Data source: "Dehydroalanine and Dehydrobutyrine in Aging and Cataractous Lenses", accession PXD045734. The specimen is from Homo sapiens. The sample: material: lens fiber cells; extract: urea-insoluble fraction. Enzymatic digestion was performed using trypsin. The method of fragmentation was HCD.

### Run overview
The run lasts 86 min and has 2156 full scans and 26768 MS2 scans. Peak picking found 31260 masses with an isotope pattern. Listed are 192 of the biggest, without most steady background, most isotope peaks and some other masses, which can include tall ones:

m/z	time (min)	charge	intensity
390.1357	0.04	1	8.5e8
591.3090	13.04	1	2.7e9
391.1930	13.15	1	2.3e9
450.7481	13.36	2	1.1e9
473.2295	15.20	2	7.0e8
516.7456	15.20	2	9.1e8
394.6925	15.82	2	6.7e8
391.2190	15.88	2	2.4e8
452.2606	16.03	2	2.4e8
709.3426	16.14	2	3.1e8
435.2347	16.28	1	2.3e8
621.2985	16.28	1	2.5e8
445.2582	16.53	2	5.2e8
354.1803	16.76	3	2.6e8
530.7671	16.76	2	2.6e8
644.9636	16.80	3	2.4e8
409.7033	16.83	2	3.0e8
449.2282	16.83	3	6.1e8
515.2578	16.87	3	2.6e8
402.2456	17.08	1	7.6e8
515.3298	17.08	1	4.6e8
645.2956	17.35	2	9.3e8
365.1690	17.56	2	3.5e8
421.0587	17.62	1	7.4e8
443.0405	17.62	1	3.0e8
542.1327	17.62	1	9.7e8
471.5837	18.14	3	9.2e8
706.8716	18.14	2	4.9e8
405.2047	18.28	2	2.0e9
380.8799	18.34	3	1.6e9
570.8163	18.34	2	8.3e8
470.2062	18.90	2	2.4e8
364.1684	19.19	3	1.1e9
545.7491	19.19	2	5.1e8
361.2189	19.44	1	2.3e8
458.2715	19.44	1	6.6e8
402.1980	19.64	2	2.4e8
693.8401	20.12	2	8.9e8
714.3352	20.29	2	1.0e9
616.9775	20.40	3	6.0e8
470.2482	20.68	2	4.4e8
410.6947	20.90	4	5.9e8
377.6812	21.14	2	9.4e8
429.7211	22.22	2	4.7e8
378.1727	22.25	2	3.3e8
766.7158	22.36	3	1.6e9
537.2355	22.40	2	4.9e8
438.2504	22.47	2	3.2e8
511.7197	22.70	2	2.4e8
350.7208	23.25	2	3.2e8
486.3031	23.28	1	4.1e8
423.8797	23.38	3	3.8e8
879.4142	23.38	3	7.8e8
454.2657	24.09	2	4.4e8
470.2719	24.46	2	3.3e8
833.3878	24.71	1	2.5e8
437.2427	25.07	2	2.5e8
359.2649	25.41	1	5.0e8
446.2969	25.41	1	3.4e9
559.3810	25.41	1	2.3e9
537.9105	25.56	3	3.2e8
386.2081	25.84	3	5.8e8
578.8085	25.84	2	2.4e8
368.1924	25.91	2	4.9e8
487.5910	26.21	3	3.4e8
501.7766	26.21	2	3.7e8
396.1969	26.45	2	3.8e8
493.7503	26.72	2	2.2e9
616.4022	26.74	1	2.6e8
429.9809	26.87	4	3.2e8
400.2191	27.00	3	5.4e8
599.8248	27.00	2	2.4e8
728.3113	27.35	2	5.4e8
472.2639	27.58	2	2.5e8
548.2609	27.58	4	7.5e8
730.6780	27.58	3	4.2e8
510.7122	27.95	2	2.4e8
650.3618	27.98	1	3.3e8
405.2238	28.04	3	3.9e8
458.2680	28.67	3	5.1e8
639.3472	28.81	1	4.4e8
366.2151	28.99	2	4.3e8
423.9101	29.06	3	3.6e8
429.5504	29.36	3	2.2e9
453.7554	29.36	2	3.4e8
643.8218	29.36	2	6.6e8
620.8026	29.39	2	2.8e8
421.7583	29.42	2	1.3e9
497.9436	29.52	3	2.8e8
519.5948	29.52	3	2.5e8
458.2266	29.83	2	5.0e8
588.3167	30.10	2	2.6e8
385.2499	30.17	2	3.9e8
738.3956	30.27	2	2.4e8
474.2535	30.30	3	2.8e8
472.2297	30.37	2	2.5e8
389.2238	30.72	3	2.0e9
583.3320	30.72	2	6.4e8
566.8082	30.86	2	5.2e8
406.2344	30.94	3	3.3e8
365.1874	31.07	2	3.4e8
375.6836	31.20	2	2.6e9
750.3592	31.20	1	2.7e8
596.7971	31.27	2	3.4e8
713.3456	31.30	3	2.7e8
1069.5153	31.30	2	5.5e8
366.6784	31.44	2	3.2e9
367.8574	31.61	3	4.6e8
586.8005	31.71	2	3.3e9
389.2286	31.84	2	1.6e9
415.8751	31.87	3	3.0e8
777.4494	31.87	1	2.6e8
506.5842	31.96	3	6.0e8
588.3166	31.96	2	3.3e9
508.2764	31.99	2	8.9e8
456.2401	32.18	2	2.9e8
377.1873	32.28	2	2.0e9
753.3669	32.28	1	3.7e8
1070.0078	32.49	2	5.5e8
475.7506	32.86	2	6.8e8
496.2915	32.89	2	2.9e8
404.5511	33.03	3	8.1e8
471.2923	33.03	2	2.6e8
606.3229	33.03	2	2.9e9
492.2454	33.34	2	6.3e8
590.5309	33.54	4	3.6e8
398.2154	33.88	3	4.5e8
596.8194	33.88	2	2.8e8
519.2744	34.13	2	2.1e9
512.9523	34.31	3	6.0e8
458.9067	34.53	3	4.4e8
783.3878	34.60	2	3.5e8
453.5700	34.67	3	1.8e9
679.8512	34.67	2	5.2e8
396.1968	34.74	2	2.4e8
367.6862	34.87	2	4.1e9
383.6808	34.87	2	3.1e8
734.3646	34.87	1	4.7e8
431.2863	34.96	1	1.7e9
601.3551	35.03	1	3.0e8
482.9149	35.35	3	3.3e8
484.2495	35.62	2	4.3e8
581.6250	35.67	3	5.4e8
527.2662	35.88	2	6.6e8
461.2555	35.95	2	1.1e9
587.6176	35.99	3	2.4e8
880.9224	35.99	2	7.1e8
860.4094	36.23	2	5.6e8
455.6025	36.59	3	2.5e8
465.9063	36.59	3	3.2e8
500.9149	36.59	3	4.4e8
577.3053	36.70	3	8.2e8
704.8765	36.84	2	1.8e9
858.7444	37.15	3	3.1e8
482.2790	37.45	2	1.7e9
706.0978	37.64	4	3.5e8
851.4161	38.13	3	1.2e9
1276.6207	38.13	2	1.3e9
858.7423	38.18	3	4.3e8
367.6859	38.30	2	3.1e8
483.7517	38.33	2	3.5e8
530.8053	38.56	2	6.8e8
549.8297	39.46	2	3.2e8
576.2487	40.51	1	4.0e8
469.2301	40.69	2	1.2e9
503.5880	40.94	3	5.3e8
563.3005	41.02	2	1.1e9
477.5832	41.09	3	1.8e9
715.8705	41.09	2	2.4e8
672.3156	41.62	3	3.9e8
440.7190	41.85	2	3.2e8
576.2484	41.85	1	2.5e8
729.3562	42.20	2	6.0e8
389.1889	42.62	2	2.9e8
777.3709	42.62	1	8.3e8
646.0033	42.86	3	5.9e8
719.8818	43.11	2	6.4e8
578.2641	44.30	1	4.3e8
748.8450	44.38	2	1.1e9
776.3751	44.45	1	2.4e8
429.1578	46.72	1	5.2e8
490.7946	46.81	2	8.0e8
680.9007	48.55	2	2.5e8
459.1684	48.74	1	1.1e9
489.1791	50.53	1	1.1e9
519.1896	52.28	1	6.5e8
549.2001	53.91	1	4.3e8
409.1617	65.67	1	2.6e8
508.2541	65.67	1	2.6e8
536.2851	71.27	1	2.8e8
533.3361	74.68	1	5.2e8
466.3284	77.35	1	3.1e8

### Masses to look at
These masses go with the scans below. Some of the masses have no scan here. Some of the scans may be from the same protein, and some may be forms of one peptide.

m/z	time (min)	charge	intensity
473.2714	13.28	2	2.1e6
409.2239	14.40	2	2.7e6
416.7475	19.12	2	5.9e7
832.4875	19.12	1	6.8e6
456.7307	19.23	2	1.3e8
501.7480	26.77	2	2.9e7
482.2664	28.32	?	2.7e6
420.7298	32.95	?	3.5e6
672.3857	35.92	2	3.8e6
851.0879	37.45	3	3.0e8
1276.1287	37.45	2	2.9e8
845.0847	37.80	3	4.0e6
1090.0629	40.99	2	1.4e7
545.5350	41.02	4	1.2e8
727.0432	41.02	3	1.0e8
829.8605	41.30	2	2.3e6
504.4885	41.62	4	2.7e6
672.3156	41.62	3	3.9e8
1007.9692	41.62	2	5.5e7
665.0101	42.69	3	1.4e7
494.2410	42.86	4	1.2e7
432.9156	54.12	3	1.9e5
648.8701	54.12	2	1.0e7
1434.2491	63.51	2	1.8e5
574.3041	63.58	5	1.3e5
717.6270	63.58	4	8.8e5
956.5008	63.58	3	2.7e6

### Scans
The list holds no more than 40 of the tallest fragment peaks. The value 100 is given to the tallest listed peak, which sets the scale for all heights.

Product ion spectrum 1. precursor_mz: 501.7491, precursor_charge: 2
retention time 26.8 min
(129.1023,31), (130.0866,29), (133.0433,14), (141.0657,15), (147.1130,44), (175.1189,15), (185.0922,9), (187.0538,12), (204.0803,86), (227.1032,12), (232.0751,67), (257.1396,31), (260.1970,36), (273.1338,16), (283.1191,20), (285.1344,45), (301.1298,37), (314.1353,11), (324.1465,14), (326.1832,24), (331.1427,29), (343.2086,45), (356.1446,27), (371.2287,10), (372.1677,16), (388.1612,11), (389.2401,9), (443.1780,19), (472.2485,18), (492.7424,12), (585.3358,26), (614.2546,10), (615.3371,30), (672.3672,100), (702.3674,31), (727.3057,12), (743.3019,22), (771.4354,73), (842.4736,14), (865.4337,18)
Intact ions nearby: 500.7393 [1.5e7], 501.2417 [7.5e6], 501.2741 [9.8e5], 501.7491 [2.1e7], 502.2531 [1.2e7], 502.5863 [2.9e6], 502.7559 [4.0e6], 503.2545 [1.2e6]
Peptide: C[Carbamidomethyl]VEQPELK
Match confidence: moderate, 65%
Ion assignments: 129.1023 -> y1-H2O, 130.0866 -> y1-NH3, 133.0433 -> a1, 147.1130 -> y1, 260.1970 -> y2, 371.2287 -> y3-H2O, 389.2401 -> y3, 492.7424 -> prec-H2O^2+, 614.2546 -> b5, 743.3019 -> b6
Likely co-fragmented peptide: C[Carbamidomethyl]AVSLEPAR (2+), giving 175.1189 -> y1, 232.0751 -> b2, 331.1427 -> b3, 343.2086 -> y3, 472.2485 -> y4, 585.3358 -> y5, 672.3672 -> y6, 771.4354 -> y7, 842.4736 -> y8

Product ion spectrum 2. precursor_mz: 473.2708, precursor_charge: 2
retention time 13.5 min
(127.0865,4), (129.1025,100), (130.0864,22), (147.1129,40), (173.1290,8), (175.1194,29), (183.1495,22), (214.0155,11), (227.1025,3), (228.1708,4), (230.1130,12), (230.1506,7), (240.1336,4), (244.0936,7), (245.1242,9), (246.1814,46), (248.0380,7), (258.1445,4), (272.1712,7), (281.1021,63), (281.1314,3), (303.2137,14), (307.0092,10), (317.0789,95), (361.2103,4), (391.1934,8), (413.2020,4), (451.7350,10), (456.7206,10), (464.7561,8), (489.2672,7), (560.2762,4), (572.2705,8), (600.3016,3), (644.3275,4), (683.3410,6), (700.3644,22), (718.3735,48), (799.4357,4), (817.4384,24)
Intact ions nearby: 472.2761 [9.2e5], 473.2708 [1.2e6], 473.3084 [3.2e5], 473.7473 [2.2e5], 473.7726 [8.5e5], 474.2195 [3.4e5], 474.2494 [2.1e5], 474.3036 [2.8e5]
Peptide: KVTQQDVK
Match confidence: very strong, 99%
Ion assignments: 129.1025 -> y1-H2O, 130.0864 -> y1-NH3, 147.1129 -> y1, 228.1708 -> b2, 246.1814 -> y2, 361.2103 -> y3, 464.7561 -> prec-NH3^2+, 489.2672 -> y4, 600.3016 -> y5-NH3, 683.3410 -> b6-NH3, 700.3644 -> b6, 718.3735 -> y6, 799.4357 -> b7, 817.4384 -> y7

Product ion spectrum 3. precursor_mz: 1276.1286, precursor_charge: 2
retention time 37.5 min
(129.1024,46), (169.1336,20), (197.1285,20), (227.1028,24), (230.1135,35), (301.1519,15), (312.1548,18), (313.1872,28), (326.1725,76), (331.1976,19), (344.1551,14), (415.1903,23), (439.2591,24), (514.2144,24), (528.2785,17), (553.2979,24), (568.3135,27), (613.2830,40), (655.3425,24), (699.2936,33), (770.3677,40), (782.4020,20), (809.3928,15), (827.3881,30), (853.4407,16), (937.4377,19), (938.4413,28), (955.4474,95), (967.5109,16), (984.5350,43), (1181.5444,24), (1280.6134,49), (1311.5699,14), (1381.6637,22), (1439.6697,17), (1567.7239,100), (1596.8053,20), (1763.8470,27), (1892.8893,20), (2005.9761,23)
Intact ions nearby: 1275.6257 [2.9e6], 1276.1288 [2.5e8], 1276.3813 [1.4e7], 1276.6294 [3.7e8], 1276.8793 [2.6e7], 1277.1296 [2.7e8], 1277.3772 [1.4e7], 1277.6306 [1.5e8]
Peptide: GAKPDVSN[Deamidated]GQPEVTGEPVELNTQAL
Match confidence: very strong, 99%
Ion assignments: 169.1336 -> int. PV-CO, 197.1285 -> int. PV, 227.1028 -> int. PE, 230.1135 -> int. TQ, 301.1519 -> int. TQA, 312.1548 -> int. PDV, 313.1872 -> y3-H2O, 326.1725 -> int. PEV, 331.1976 -> y3, 344.1551 -> int. NTQ, 439.2591 -> int. PVEL, 514.2144 -> int. PDVSN[Deamidated], 528.2785 -> y5-H2O, 553.2979 -> int. PVELN, 568.3135 -> b6, 613.2830 -> int. PEVTGE, 655.3425 -> b7, 770.3677 -> b8, 827.3881 -> b9, 937.4377 -> b10-H2O, 938.4413 -> b19-NH3^2+, 955.4474 -> b10, 967.5109 -> y9-NH3, 984.5350 -> y9, 1181.5444 -> b12, 1280.6134 -> b13, 1381.6637 -> b14, 1567.7239 -> b16, 1596.8053 -> y15, 1763.8470 -> b18, 1892.8893 -> b19, 2005.9761 -> b20

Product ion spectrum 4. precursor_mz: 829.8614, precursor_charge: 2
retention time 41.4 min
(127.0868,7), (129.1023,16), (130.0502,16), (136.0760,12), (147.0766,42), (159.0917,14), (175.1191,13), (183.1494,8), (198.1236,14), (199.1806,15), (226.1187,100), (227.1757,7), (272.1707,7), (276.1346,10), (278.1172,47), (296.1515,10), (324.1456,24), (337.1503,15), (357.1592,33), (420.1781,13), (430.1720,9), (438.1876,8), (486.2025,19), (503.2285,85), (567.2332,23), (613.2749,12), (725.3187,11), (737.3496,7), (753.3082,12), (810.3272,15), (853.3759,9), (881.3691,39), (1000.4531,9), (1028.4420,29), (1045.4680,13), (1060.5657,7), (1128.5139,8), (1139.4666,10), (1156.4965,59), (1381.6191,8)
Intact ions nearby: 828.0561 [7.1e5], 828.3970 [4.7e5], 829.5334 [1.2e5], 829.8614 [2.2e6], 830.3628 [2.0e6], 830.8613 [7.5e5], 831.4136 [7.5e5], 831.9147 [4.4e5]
Peptide: HWNEWGAFQPQMQ
Match confidence: very strong, 99%
Ion assignments: 130.0502 -> y1-NH3, 147.0766 -> y1, 159.0917 -> imm W, 198.1236 -> int. QP-CO, 226.1187 -> int. QP, 276.1346 -> int. FQ, 278.1172 -> y2, 296.1515 -> a2, 324.1456 -> b2, 357.1592 -> int. PQM, 420.1781 -> b3-H2O, 430.1720 -> int. WNE, 438.1876 -> b3, 486.2025 -> y4-NH3, 503.2285 -> y4, 567.2332 -> b4, 725.3187 -> a5, 753.3082 -> b5, 810.3272 -> b6, 853.3759 -> a7, 881.3691 -> b7, 1028.4420 -> b8, 1139.4666 -> b9-NH3, 1156.4965 -> b9, 1381.6191 -> b11

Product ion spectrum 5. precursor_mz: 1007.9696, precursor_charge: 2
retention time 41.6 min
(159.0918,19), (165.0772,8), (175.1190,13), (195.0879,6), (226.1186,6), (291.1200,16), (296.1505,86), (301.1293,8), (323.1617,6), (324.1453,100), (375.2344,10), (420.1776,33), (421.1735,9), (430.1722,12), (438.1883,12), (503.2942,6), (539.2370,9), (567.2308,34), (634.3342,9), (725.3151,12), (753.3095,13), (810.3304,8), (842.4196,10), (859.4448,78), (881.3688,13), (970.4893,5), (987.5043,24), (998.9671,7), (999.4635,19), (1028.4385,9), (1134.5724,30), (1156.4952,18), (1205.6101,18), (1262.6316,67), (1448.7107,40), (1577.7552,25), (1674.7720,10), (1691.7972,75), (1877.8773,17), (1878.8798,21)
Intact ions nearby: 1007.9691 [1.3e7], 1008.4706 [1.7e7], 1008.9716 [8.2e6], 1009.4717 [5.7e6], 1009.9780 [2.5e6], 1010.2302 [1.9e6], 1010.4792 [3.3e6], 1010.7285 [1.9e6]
Relative to scan 4, this peptide measures about 356.22 Da heavier. Recurring here: that scan's b2, b3, b4, b5, b6, b7, b8 and b9. Shifted by that mass: scan 4's y1 to 503.2942 (y4 here), y2 to 634.3342 (y5 here), y4 to 859.4448 (y7 here).
Peptide: HWNEWGAFQPQMQSLR
Match confidence: very strong, 99%
Ion assignments: 159.0918 -> imm W, 175.1190 -> y1, 226.1186 -> int. QP, 296.1505 -> a2, 301.1293 -> int. WN, 324.1453 -> b2, 375.2344 -> y3, 420.1776 -> b3-H2O, 430.1722 -> int. WNE, 438.1883 -> b3, 503.2942 -> y4, 539.2370 -> a4, 567.2308 -> b4, 634.3342 -> y5, 725.3151 -> a5, 753.3095 -> b5, 810.3304 -> b6, 842.4196 -> y7-NH3, 859.4448 -> y7, 881.3688 -> b7, 987.5043 -> y8, 998.9671 -> prec-H2O^2+, 999.4635 -> prec-NH3^2+, 1028.4385 -> b8, 1134.5724 -> y9, 1156.4952 -> b9, 1205.6101 -> y10, 1262.6316 -> y11, 1448.7107 -> y12, 1577.7552 -> y13, 1674.7720 -> y14-NH3, 1691.7972 -> y14, 1877.8773 -> y15, 1878.8798 -> y15 isotope

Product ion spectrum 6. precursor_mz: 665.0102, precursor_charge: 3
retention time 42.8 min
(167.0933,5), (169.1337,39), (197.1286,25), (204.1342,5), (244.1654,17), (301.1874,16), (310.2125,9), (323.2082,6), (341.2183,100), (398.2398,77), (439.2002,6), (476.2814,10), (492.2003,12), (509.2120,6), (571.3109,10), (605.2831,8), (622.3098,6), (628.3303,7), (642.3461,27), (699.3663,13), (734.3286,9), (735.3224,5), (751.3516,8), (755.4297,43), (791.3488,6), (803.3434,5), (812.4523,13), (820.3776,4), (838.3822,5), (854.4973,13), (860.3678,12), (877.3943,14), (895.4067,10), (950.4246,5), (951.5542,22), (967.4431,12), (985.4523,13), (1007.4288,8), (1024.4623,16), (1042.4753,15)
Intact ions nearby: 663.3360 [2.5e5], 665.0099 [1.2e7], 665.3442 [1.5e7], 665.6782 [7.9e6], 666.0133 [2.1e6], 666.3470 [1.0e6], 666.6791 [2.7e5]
Peptide: QWH[Carbamidomethyl]LEGSFPVLATEPPK
Match confidence: weak, 60%
Other contenders: [Carbamidomethyl]-QWHLEGSFPVLATEPPK [very weak, 15%]
These differ only in where the modification sits.
Ion assignments, assuming the first: 169.1337 -> int. PV-CO, 197.1286 -> int. PV, 244.1654 -> y2, 310.2125 -> int. PVL, 323.2082 -> y3-H2O, 341.2183 -> y3, 439.2002 -> b7-H2O^2+, 476.2814 -> y9^2+, 492.2003 -> b3-NH3, 571.3109 -> y5, 605.2831 -> b4-NH3, 622.3098 -> b4, 642.3461 -> y6, 734.3286 -> b5-NH3, 751.3516 -> b5, 755.4297 -> y7, 791.3488 -> b6-NH3, 854.4973 -> y8, 877.3943 -> b7-H2O, 895.4067 -> b7, 951.5542 -> y9, 1024.4623 -> b8-H2O, 1042.4753 -> b8

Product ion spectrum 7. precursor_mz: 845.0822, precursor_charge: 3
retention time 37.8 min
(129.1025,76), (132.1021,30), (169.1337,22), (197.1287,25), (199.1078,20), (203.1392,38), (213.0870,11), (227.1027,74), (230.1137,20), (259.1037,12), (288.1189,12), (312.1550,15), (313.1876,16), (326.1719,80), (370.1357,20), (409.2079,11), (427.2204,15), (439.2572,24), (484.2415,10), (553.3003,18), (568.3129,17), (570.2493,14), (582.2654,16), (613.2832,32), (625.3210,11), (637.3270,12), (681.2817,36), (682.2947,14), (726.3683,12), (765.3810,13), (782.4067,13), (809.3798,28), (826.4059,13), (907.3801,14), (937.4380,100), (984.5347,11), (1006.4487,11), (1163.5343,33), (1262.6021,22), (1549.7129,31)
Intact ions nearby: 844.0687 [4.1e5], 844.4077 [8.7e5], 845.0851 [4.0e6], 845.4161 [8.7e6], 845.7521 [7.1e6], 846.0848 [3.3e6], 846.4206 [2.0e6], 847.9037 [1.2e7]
Peptide: GAKPDVSNGQ[Ammonia-loss]PEVTGEPVELNTQAL
Match confidence: very weak, 25%
Other contenders: GAKPDVSN[Ammonia-loss]GQPEVTGEPVELNTQAL [very weak, 15%]
These differ only in where the modification sits.
Ion assignments, assuming the first: 132.1021 -> y1, 203.1392 -> y2, 259.1037 -> int. SNG, 288.1189 -> int. TGE, 312.1550 -> int. PDV, 313.1876 -> y3-H2O, 326.1719 -> int. PEV, 370.1357 -> int. SNGQ[Ammonia-loss], 427.2204 -> int. PEVT, 439.2572 -> int. PVEL, 484.2415 -> int. PEVTG, 553.3003 -> int. PVELN, 568.3129 -> b6, 570.2493 -> int. PDVSNG, 582.2654 -> b12^2+, 613.2832 -> int. PEVTGE, 637.3270 -> b7-H2O, 809.3798 -> b9-NH3, 826.4059 -> b9, 937.4380 -> b10, 984.5347 -> y9, 1163.5343 -> b12, 1262.6021 -> b13, 1549.7129 -> b16

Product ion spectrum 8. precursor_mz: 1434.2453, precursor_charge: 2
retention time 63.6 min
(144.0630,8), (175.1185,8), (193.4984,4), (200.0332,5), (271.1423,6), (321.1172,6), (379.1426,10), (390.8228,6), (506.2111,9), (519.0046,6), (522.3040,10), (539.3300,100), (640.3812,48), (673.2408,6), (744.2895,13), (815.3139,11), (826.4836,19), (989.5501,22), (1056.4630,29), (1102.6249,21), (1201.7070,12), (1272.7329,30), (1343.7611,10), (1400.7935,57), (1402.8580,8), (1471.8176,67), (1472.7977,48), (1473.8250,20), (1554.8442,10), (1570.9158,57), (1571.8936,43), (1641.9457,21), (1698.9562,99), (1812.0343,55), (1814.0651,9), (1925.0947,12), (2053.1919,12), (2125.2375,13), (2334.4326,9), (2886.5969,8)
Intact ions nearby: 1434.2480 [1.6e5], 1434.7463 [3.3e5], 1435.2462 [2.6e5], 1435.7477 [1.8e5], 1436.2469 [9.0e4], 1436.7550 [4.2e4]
Peptide: AFC[Carbamidomethyl]YMAAQLLGAVAGAAVLYSVTPPAVR
Match confidence: very strong, 99%
Ion assignments: 175.1185 -> y1, 271.1423 -> int. AAQ, 379.1426 -> b3, 522.3040 -> y5-NH3, 539.3300 -> y5, 640.3812 -> y6, 673.2408 -> b5, 744.2895 -> b6, 815.3139 -> b7, 826.4836 -> y8, 989.5501 -> y9, 1056.4630 -> b9, 1102.6249 -> y10, 1201.7070 -> y11, 1272.7329 -> y12, 1343.7611 -> y13, 1400.7935 -> y14, 1471.8176 -> y15, 1570.9158 -> y16, 1641.9457 -> y17, 1698.9562 -> y18, 1812.0343 -> y19, 1925.0947 -> y20, 2053.1919 -> y21

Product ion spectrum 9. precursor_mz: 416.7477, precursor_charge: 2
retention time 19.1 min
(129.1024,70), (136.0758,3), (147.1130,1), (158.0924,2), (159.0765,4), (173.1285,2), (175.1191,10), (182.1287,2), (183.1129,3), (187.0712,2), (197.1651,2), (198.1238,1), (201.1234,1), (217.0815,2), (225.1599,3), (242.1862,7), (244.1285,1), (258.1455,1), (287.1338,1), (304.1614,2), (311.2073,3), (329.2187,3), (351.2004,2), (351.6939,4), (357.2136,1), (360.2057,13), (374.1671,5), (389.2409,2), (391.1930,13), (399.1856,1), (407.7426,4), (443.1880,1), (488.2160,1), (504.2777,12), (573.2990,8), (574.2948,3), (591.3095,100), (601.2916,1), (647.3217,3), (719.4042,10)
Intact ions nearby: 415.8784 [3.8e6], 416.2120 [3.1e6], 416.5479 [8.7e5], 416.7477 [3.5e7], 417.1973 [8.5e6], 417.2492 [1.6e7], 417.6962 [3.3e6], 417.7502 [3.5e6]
Peptide: LKSISER
Match confidence: very strong, 99%
Ion assignments: 158.0924 -> y1-NH3, 173.1285 -> int. SI-CO, 175.1191 -> y1, 183.1129 -> int. SI-H2O, 201.1234 -> int. SI, 217.0815 -> int. SE, 225.1599 -> b2-NH3, 242.1862 -> b2, 244.1285 -> y4-NH3^2+, 287.1338 -> y2-NH3, 304.1614 -> y2, 311.2073 -> b3-H2O, 329.2187 -> b3, 351.2004 -> y6-H2O^2+, 351.6939 -> y6-NH3^2+, 360.2057 -> y6^2+, 374.1671 -> y3-NH3, 391.1930 -> y3, 407.7426 -> prec-H2O^2+, 504.2777 -> y4, 573.2990 -> y5-H2O, 591.3095 -> y5, 719.4042 -> y6

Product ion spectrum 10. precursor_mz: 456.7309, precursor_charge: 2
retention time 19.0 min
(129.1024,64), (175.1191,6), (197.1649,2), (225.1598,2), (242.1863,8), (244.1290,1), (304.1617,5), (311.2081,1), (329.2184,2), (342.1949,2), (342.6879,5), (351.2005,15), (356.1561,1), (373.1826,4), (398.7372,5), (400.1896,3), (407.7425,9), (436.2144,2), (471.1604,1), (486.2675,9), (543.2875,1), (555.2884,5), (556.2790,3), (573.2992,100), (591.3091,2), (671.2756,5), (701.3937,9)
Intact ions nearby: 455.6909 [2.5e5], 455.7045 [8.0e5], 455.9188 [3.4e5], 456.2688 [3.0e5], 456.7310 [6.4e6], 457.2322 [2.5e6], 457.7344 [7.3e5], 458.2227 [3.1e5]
Compared with scan 9, this peptide measures about 79.97 Da heavier. Shared peaks include that scan's b2, b3, y1 and y2. Shifted by that mass, divided by the ion's charge: that scan's y3 to 471.1604, y5 to 671.2756, y6^2+ to 400.1896.
Peptide: LKSIS[Phospho]ER
Match confidence: very strong, 99%
Ion assignments: 175.1191 -> y1, 225.1598 -> b2-NH3, 242.1863 -> b2, 304.1617 -> y2, 311.2081 -> b3-H2O, 329.2184 -> b3, 351.2005 -> y6-H3PO4^2+, 373.1826 -> y3-H3PO4, 400.1896 -> y6^2+, 407.7425 -> prec-H3PO4^2+, 471.1604 -> y3, 486.2675 -> y4-H3PO4, 573.2992 -> y5-H3PO4, 671.2756 -> y5, 701.3937 -> y6-H3PO4

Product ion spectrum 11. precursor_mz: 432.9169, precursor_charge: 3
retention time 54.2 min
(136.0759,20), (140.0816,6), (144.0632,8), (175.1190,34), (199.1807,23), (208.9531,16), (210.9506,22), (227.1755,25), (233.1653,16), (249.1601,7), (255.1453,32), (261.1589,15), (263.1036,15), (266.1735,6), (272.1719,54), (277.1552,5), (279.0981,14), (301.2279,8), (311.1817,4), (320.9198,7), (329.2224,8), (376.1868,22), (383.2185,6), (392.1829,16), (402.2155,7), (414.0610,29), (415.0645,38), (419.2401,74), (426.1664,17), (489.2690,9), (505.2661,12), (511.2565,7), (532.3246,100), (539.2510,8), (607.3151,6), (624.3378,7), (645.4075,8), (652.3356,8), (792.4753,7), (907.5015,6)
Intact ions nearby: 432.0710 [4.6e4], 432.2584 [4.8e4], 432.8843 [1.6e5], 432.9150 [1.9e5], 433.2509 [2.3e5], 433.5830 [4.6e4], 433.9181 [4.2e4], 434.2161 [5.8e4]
Peptide: LLYDFLLFPR
Match confidence: very strong, 99%
Ion assignments: 136.0759 -> imm Y, 175.1190 -> y1, 199.1807 -> a2, 227.1755 -> b2, 233.1653 -> int. FL-CO, 249.1601 -> int. LY-CO, 255.1453 -> y2-NH3, 261.1589 -> int. FL, 263.1036 -> int. DF, 272.1719 -> y2, 277.1552 -> int. LY, 279.0981 -> int. YD, 376.1868 -> int. DFL, 392.1829 -> int. LYD, 402.2155 -> y3-NH3, 419.2401 -> y3, 426.1664 -> int. YDF, 489.2690 -> int. DFLL, 505.2661 -> b4, 532.3246 -> y4, 539.2510 -> int. LYDF, 624.3378 -> a5, 645.4075 -> y5, 652.3356 -> b5, 792.4753 -> y6, 907.5015 -> y7

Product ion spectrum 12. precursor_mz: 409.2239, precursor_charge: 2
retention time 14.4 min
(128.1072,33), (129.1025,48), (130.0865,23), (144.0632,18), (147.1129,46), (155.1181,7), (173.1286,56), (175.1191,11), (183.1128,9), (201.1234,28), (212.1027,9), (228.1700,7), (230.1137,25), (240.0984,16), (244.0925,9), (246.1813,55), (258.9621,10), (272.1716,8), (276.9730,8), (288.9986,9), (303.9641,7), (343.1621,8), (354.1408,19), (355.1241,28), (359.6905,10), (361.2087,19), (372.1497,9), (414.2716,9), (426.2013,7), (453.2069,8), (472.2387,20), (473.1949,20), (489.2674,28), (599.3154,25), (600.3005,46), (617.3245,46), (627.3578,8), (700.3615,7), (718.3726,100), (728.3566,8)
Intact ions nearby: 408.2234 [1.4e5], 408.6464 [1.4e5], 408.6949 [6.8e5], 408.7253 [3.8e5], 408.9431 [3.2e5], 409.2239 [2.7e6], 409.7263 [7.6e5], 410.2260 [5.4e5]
Relative to scan 2, the neutral mass is about 128.09 Da lighter. Shared peaks include that scan's y1, y2, y3, y4 and y6.
Peptide: VTQQDVK
Match confidence: very strong, 99%
Ion assignments: 129.1025 -> y1-H2O, 130.0865 -> y1-NH3, 147.1129 -> y1, 173.1286 -> a2, 183.1128 -> b2-H2O, 201.1234 -> b2, 212.1027 -> int. TQ-H2O, 228.1700 -> y2-H2O, 230.1137 -> int. TQ, 244.0925 -> int. QD, 246.1813 -> y2, 343.1621 -> int. QDV, 359.6905 -> y6^2+, 361.2087 -> y3, 372.1497 -> int. QQD, 472.2387 -> y4-NH3, 489.2674 -> y4, 599.3154 -> y5-H2O, 600.3005 -> y5-NH3, 617.3245 -> y5, 700.3615 -> y6-H2O, 718.3726 -> y6

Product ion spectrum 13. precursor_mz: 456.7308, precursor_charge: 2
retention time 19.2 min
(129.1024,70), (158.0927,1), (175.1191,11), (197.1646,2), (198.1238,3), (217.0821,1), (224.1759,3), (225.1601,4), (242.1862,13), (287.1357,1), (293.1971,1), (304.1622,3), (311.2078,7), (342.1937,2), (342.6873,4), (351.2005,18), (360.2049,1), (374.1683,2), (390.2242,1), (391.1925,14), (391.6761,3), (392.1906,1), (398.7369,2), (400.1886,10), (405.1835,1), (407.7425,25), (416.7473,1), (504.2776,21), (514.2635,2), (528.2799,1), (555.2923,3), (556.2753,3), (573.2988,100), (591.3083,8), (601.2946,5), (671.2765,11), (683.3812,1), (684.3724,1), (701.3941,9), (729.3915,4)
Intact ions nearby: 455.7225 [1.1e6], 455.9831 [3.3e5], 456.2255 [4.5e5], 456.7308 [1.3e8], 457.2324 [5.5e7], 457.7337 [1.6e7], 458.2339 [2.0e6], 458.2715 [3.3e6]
Same precursor as scan 10 and at about the same time. A modification may sit on another residue here, which would move the fragments between the two sites. Shared peaks include scan 10's b2, y1, y2, y5 and y6^2+.
Peptide: LKS[Phospho]ISER
Match confidence: very strong, 99%
Ion assignments: 158.0927 -> y1-NH3, 175.1191 -> y1, 217.0821 -> int. SE, 224.1759 -> b2-H2O, 225.1601 -> b2-NH3, 242.1862 -> b2, 287.1357 -> y2-NH3, 304.1622 -> y2, 311.2078 -> b3-H3PO4, 351.2005 -> y6-H3PO4^2+, 374.1683 -> y3-NH3, 391.1925 -> y3, 391.6761 -> y6-NH3^2+, 400.1886 -> y6^2+, 407.7425 -> prec-H3PO4^2+, 504.2776 -> y4, 573.2988 -> y5-H3PO4, 671.2765 -> y5, 701.3941 -> y6-H3PO4

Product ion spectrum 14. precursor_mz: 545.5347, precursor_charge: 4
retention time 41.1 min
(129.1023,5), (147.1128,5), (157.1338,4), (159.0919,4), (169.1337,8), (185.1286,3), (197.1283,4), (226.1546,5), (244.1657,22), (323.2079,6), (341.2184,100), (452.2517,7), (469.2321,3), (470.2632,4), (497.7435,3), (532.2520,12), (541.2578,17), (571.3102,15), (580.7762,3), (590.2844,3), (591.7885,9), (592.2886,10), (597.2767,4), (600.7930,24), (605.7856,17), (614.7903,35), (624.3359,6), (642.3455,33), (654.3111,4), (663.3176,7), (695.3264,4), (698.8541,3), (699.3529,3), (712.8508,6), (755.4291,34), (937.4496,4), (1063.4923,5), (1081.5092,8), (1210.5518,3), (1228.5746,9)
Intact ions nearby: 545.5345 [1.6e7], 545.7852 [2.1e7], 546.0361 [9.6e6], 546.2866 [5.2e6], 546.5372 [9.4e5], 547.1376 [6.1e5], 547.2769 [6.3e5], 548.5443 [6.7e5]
Peptide: DKQWHLEGSFPVLATEPPK
Match confidence: very strong, 99%
Ion assignments: 129.1023 -> y1-H2O, 147.1128 -> y1, 157.1338 -> int. LA-CO, 159.0919 -> imm W, 169.1337 -> int. PV-CO, 185.1286 -> int. LA, 197.1283 -> int. PV, 226.1546 -> y2-H2O, 244.1657 -> y2, 323.2079 -> y3-H2O, 341.2184 -> y3, 452.2517 -> y4-H2O, 469.2321 -> b7^2+, 470.2632 -> y4, 497.7435 -> b8^2+, 532.2520 -> b9-H2O^2+, 541.2578 -> b9^2+, 571.3102 -> y5, 605.7856 -> b10-H2O^2+, 614.7903 -> b10^2+, 624.3359 -> y6-H2O, 642.3455 -> y6, 654.3111 -> b11-H2O^2+, 663.3176 -> b11^2+, 695.3264 -> b5, 712.8508 -> b12^2+, 755.4291 -> y7, 937.4496 -> b7, 1063.4923 -> b9-H2O, 1081.5092 -> b9, 1228.5746 -> b10

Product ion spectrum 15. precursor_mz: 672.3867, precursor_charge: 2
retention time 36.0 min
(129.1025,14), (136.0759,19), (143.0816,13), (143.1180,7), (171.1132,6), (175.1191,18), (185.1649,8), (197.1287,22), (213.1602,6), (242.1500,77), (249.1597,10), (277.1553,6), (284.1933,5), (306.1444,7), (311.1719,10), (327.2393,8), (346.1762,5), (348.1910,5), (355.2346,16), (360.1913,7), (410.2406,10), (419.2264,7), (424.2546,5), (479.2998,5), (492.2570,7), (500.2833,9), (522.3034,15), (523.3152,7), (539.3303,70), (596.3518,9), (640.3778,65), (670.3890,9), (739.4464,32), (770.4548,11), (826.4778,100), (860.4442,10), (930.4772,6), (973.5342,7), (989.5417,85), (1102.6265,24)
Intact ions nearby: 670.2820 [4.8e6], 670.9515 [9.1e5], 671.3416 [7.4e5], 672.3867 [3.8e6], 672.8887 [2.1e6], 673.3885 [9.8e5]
Against scan 8, this peptide measures about 1523.72 Da lighter. Recurring here: that scan's y1, y5, y6, y8, y9 and y10.
Peptide: AAVLYSVTPPAVR
Match confidence: very strong, 99%
Ion assignments: 136.0759 -> imm Y, 143.0816 -> b2, 143.1180 -> int. AV-CO, 171.1132 -> int. AV, 175.1191 -> y1, 185.1649 -> int. VL-CO, 213.1602 -> int. VL, 242.1500 -> b3, 249.1597 -> int. LY-CO, 277.1553 -> int. LY, 327.2393 -> a4, 355.2346 -> b4, 500.2833 -> b5-H2O, 522.3034 -> y5-NH3, 539.3303 -> y5, 640.3778 -> y6, 739.4464 -> y7, 826.4778 -> y8, 989.5417 -> y9, 1102.6265 -> y10

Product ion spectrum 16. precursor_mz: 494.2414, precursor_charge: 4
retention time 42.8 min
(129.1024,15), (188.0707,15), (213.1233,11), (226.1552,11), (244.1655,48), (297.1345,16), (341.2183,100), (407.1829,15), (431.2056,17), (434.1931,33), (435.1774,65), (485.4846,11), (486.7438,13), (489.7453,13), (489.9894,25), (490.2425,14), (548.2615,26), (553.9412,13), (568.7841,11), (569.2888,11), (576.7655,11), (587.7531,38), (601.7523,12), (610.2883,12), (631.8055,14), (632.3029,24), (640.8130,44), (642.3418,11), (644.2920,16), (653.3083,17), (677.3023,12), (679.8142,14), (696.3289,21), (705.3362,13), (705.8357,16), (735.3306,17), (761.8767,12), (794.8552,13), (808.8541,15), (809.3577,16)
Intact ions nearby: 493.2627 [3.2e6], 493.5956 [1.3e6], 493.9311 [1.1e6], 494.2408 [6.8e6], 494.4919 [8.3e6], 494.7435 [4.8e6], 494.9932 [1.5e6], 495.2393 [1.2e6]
Peptide: QWHLEGSFPVLATEPPK with a calcium ion in place of two protons (+37.947 Da); the site is not settled
Match confidence: weak, 40%
Ion assignments: 129.1024 -> y1-H2O, 226.1552 -> y2-H2O, 244.1655 -> y2, 297.1345 -> b2-H2O, 341.2183 -> y3, 434.1931 -> b3-H2O, 435.1774 -> b3-NH3, 486.7438 -> y9-NH3^2+, 489.9894 -> prec-NH3^4+, 490.2425 -> prec-NH3^4+ isotope, 548.2615 -> b4-NH3, 553.9412 -> y15^3+, 568.7841 -> y10^2+, 569.2888 -> y10^2+ isotope, 631.8055 -> y12-H2O^2+, 632.3029 -> y12-NH3^2+, 640.8130 -> y12^2+, 677.3023 -> b5-NH3, 696.3289 -> y13-H2O^2+, 705.3362 -> y13^2+, 705.8357 -> y13^2+ isotope, 761.8767 -> y14^2+, 808.8541 -> b14-NH3^2+, 809.3577 -> b14-NH3^2+ isotope

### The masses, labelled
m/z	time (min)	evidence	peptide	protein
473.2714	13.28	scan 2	KVTQQDVK	RDX
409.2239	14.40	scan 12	VTQQDVK	RDX
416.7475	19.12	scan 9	LKSISER	MIP
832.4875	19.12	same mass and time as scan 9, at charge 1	LKSISER	MIP
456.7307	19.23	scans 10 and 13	LKS[Phospho]ISER	MIP
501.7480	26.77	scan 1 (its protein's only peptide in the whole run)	C[Carbamidomethyl]VEQPELK (uncertain)	SORT1, if the peptide is right (rests on one peptide)
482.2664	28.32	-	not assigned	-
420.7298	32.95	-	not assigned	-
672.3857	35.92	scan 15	AAVLYSVTPPAVR	MIP
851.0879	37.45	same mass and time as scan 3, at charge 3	GAKPDVSN[Deamidated]GQPEVTGEPVELNTQAL	MIP
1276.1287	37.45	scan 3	GAKPDVSN[Deamidated]GQPEVTGEPVELNTQAL	MIP
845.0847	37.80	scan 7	GAKPDVSNGQ[Ammonia-loss]PEVTGEPVELNTQAL (only a guess)	MIP, if the peptide is right
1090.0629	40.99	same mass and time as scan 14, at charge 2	DKQWHLEGSFPVLATEPPK	CRYBB1
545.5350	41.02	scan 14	DKQWHLEGSFPVLATEPPK	CRYBB1
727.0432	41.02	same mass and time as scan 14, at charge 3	DKQWHLEGSFPVLATEPPK	CRYBB1
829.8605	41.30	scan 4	HWNEWGAFQPQMQ	CRYBB1
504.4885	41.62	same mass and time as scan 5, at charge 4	HWNEWGAFQPQMQSLR	CRYBB1
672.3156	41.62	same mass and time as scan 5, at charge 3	HWNEWGAFQPQMQSLR	CRYBB1
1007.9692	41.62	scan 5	HWNEWGAFQPQMQSLR	CRYBB1
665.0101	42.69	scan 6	QWH[Carbamidomethyl]LEGSFPVLATEPPK (uncertain)	CRYBB1, if the peptide is right
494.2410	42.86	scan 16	QWHLEGSFPVLATEPPK plus a calcium ion in place of two protons (+37.947 Da), site not determined (only a guess)	CRYBB1, if the peptide is right
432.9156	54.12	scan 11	LLYDFLLFPR	MIP
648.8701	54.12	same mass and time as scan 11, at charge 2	LLYDFLLFPR	MIP
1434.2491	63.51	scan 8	AFC[Carbamidomethyl]YMAAQLLGAVAGAAVLYSVTPPAVR	MIP
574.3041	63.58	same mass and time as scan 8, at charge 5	AFC[Carbamidomethyl]YMAAQLLGAVAGAAVLYSVTPPAVR	MIP
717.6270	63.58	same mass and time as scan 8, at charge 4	AFC[Carbamidomethyl]YMAAQLLGAVAGAAVLYSVTPPAVR	MIP
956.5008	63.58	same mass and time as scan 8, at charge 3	AFC[Carbamidomethyl]YMAAQLLGAVAGAAVLYSVTPPAVR	MIP

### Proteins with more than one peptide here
- Scans 2 and 12: 2 peptides of Radixin (RDX, P35241). These scans cover residues 64-71 of its 583 residues.
- Scans 3, 8, 9, 10, 11, 13 and 15: 5 peptides of Lens fiber major intrinsic protein (MIP, P30301). These scans cover residues 86-113, 217-233 and 239-263 of its 263 residues. Scan 7 may belong here too.
- Scans 4, 5 and 14: 3 peptides of Beta-crystallin B1 (CRYBB1, P53674). These scans cover residues 215-230 and 234-252 of its 252 residues. Scans 6 and 16 may belong here too.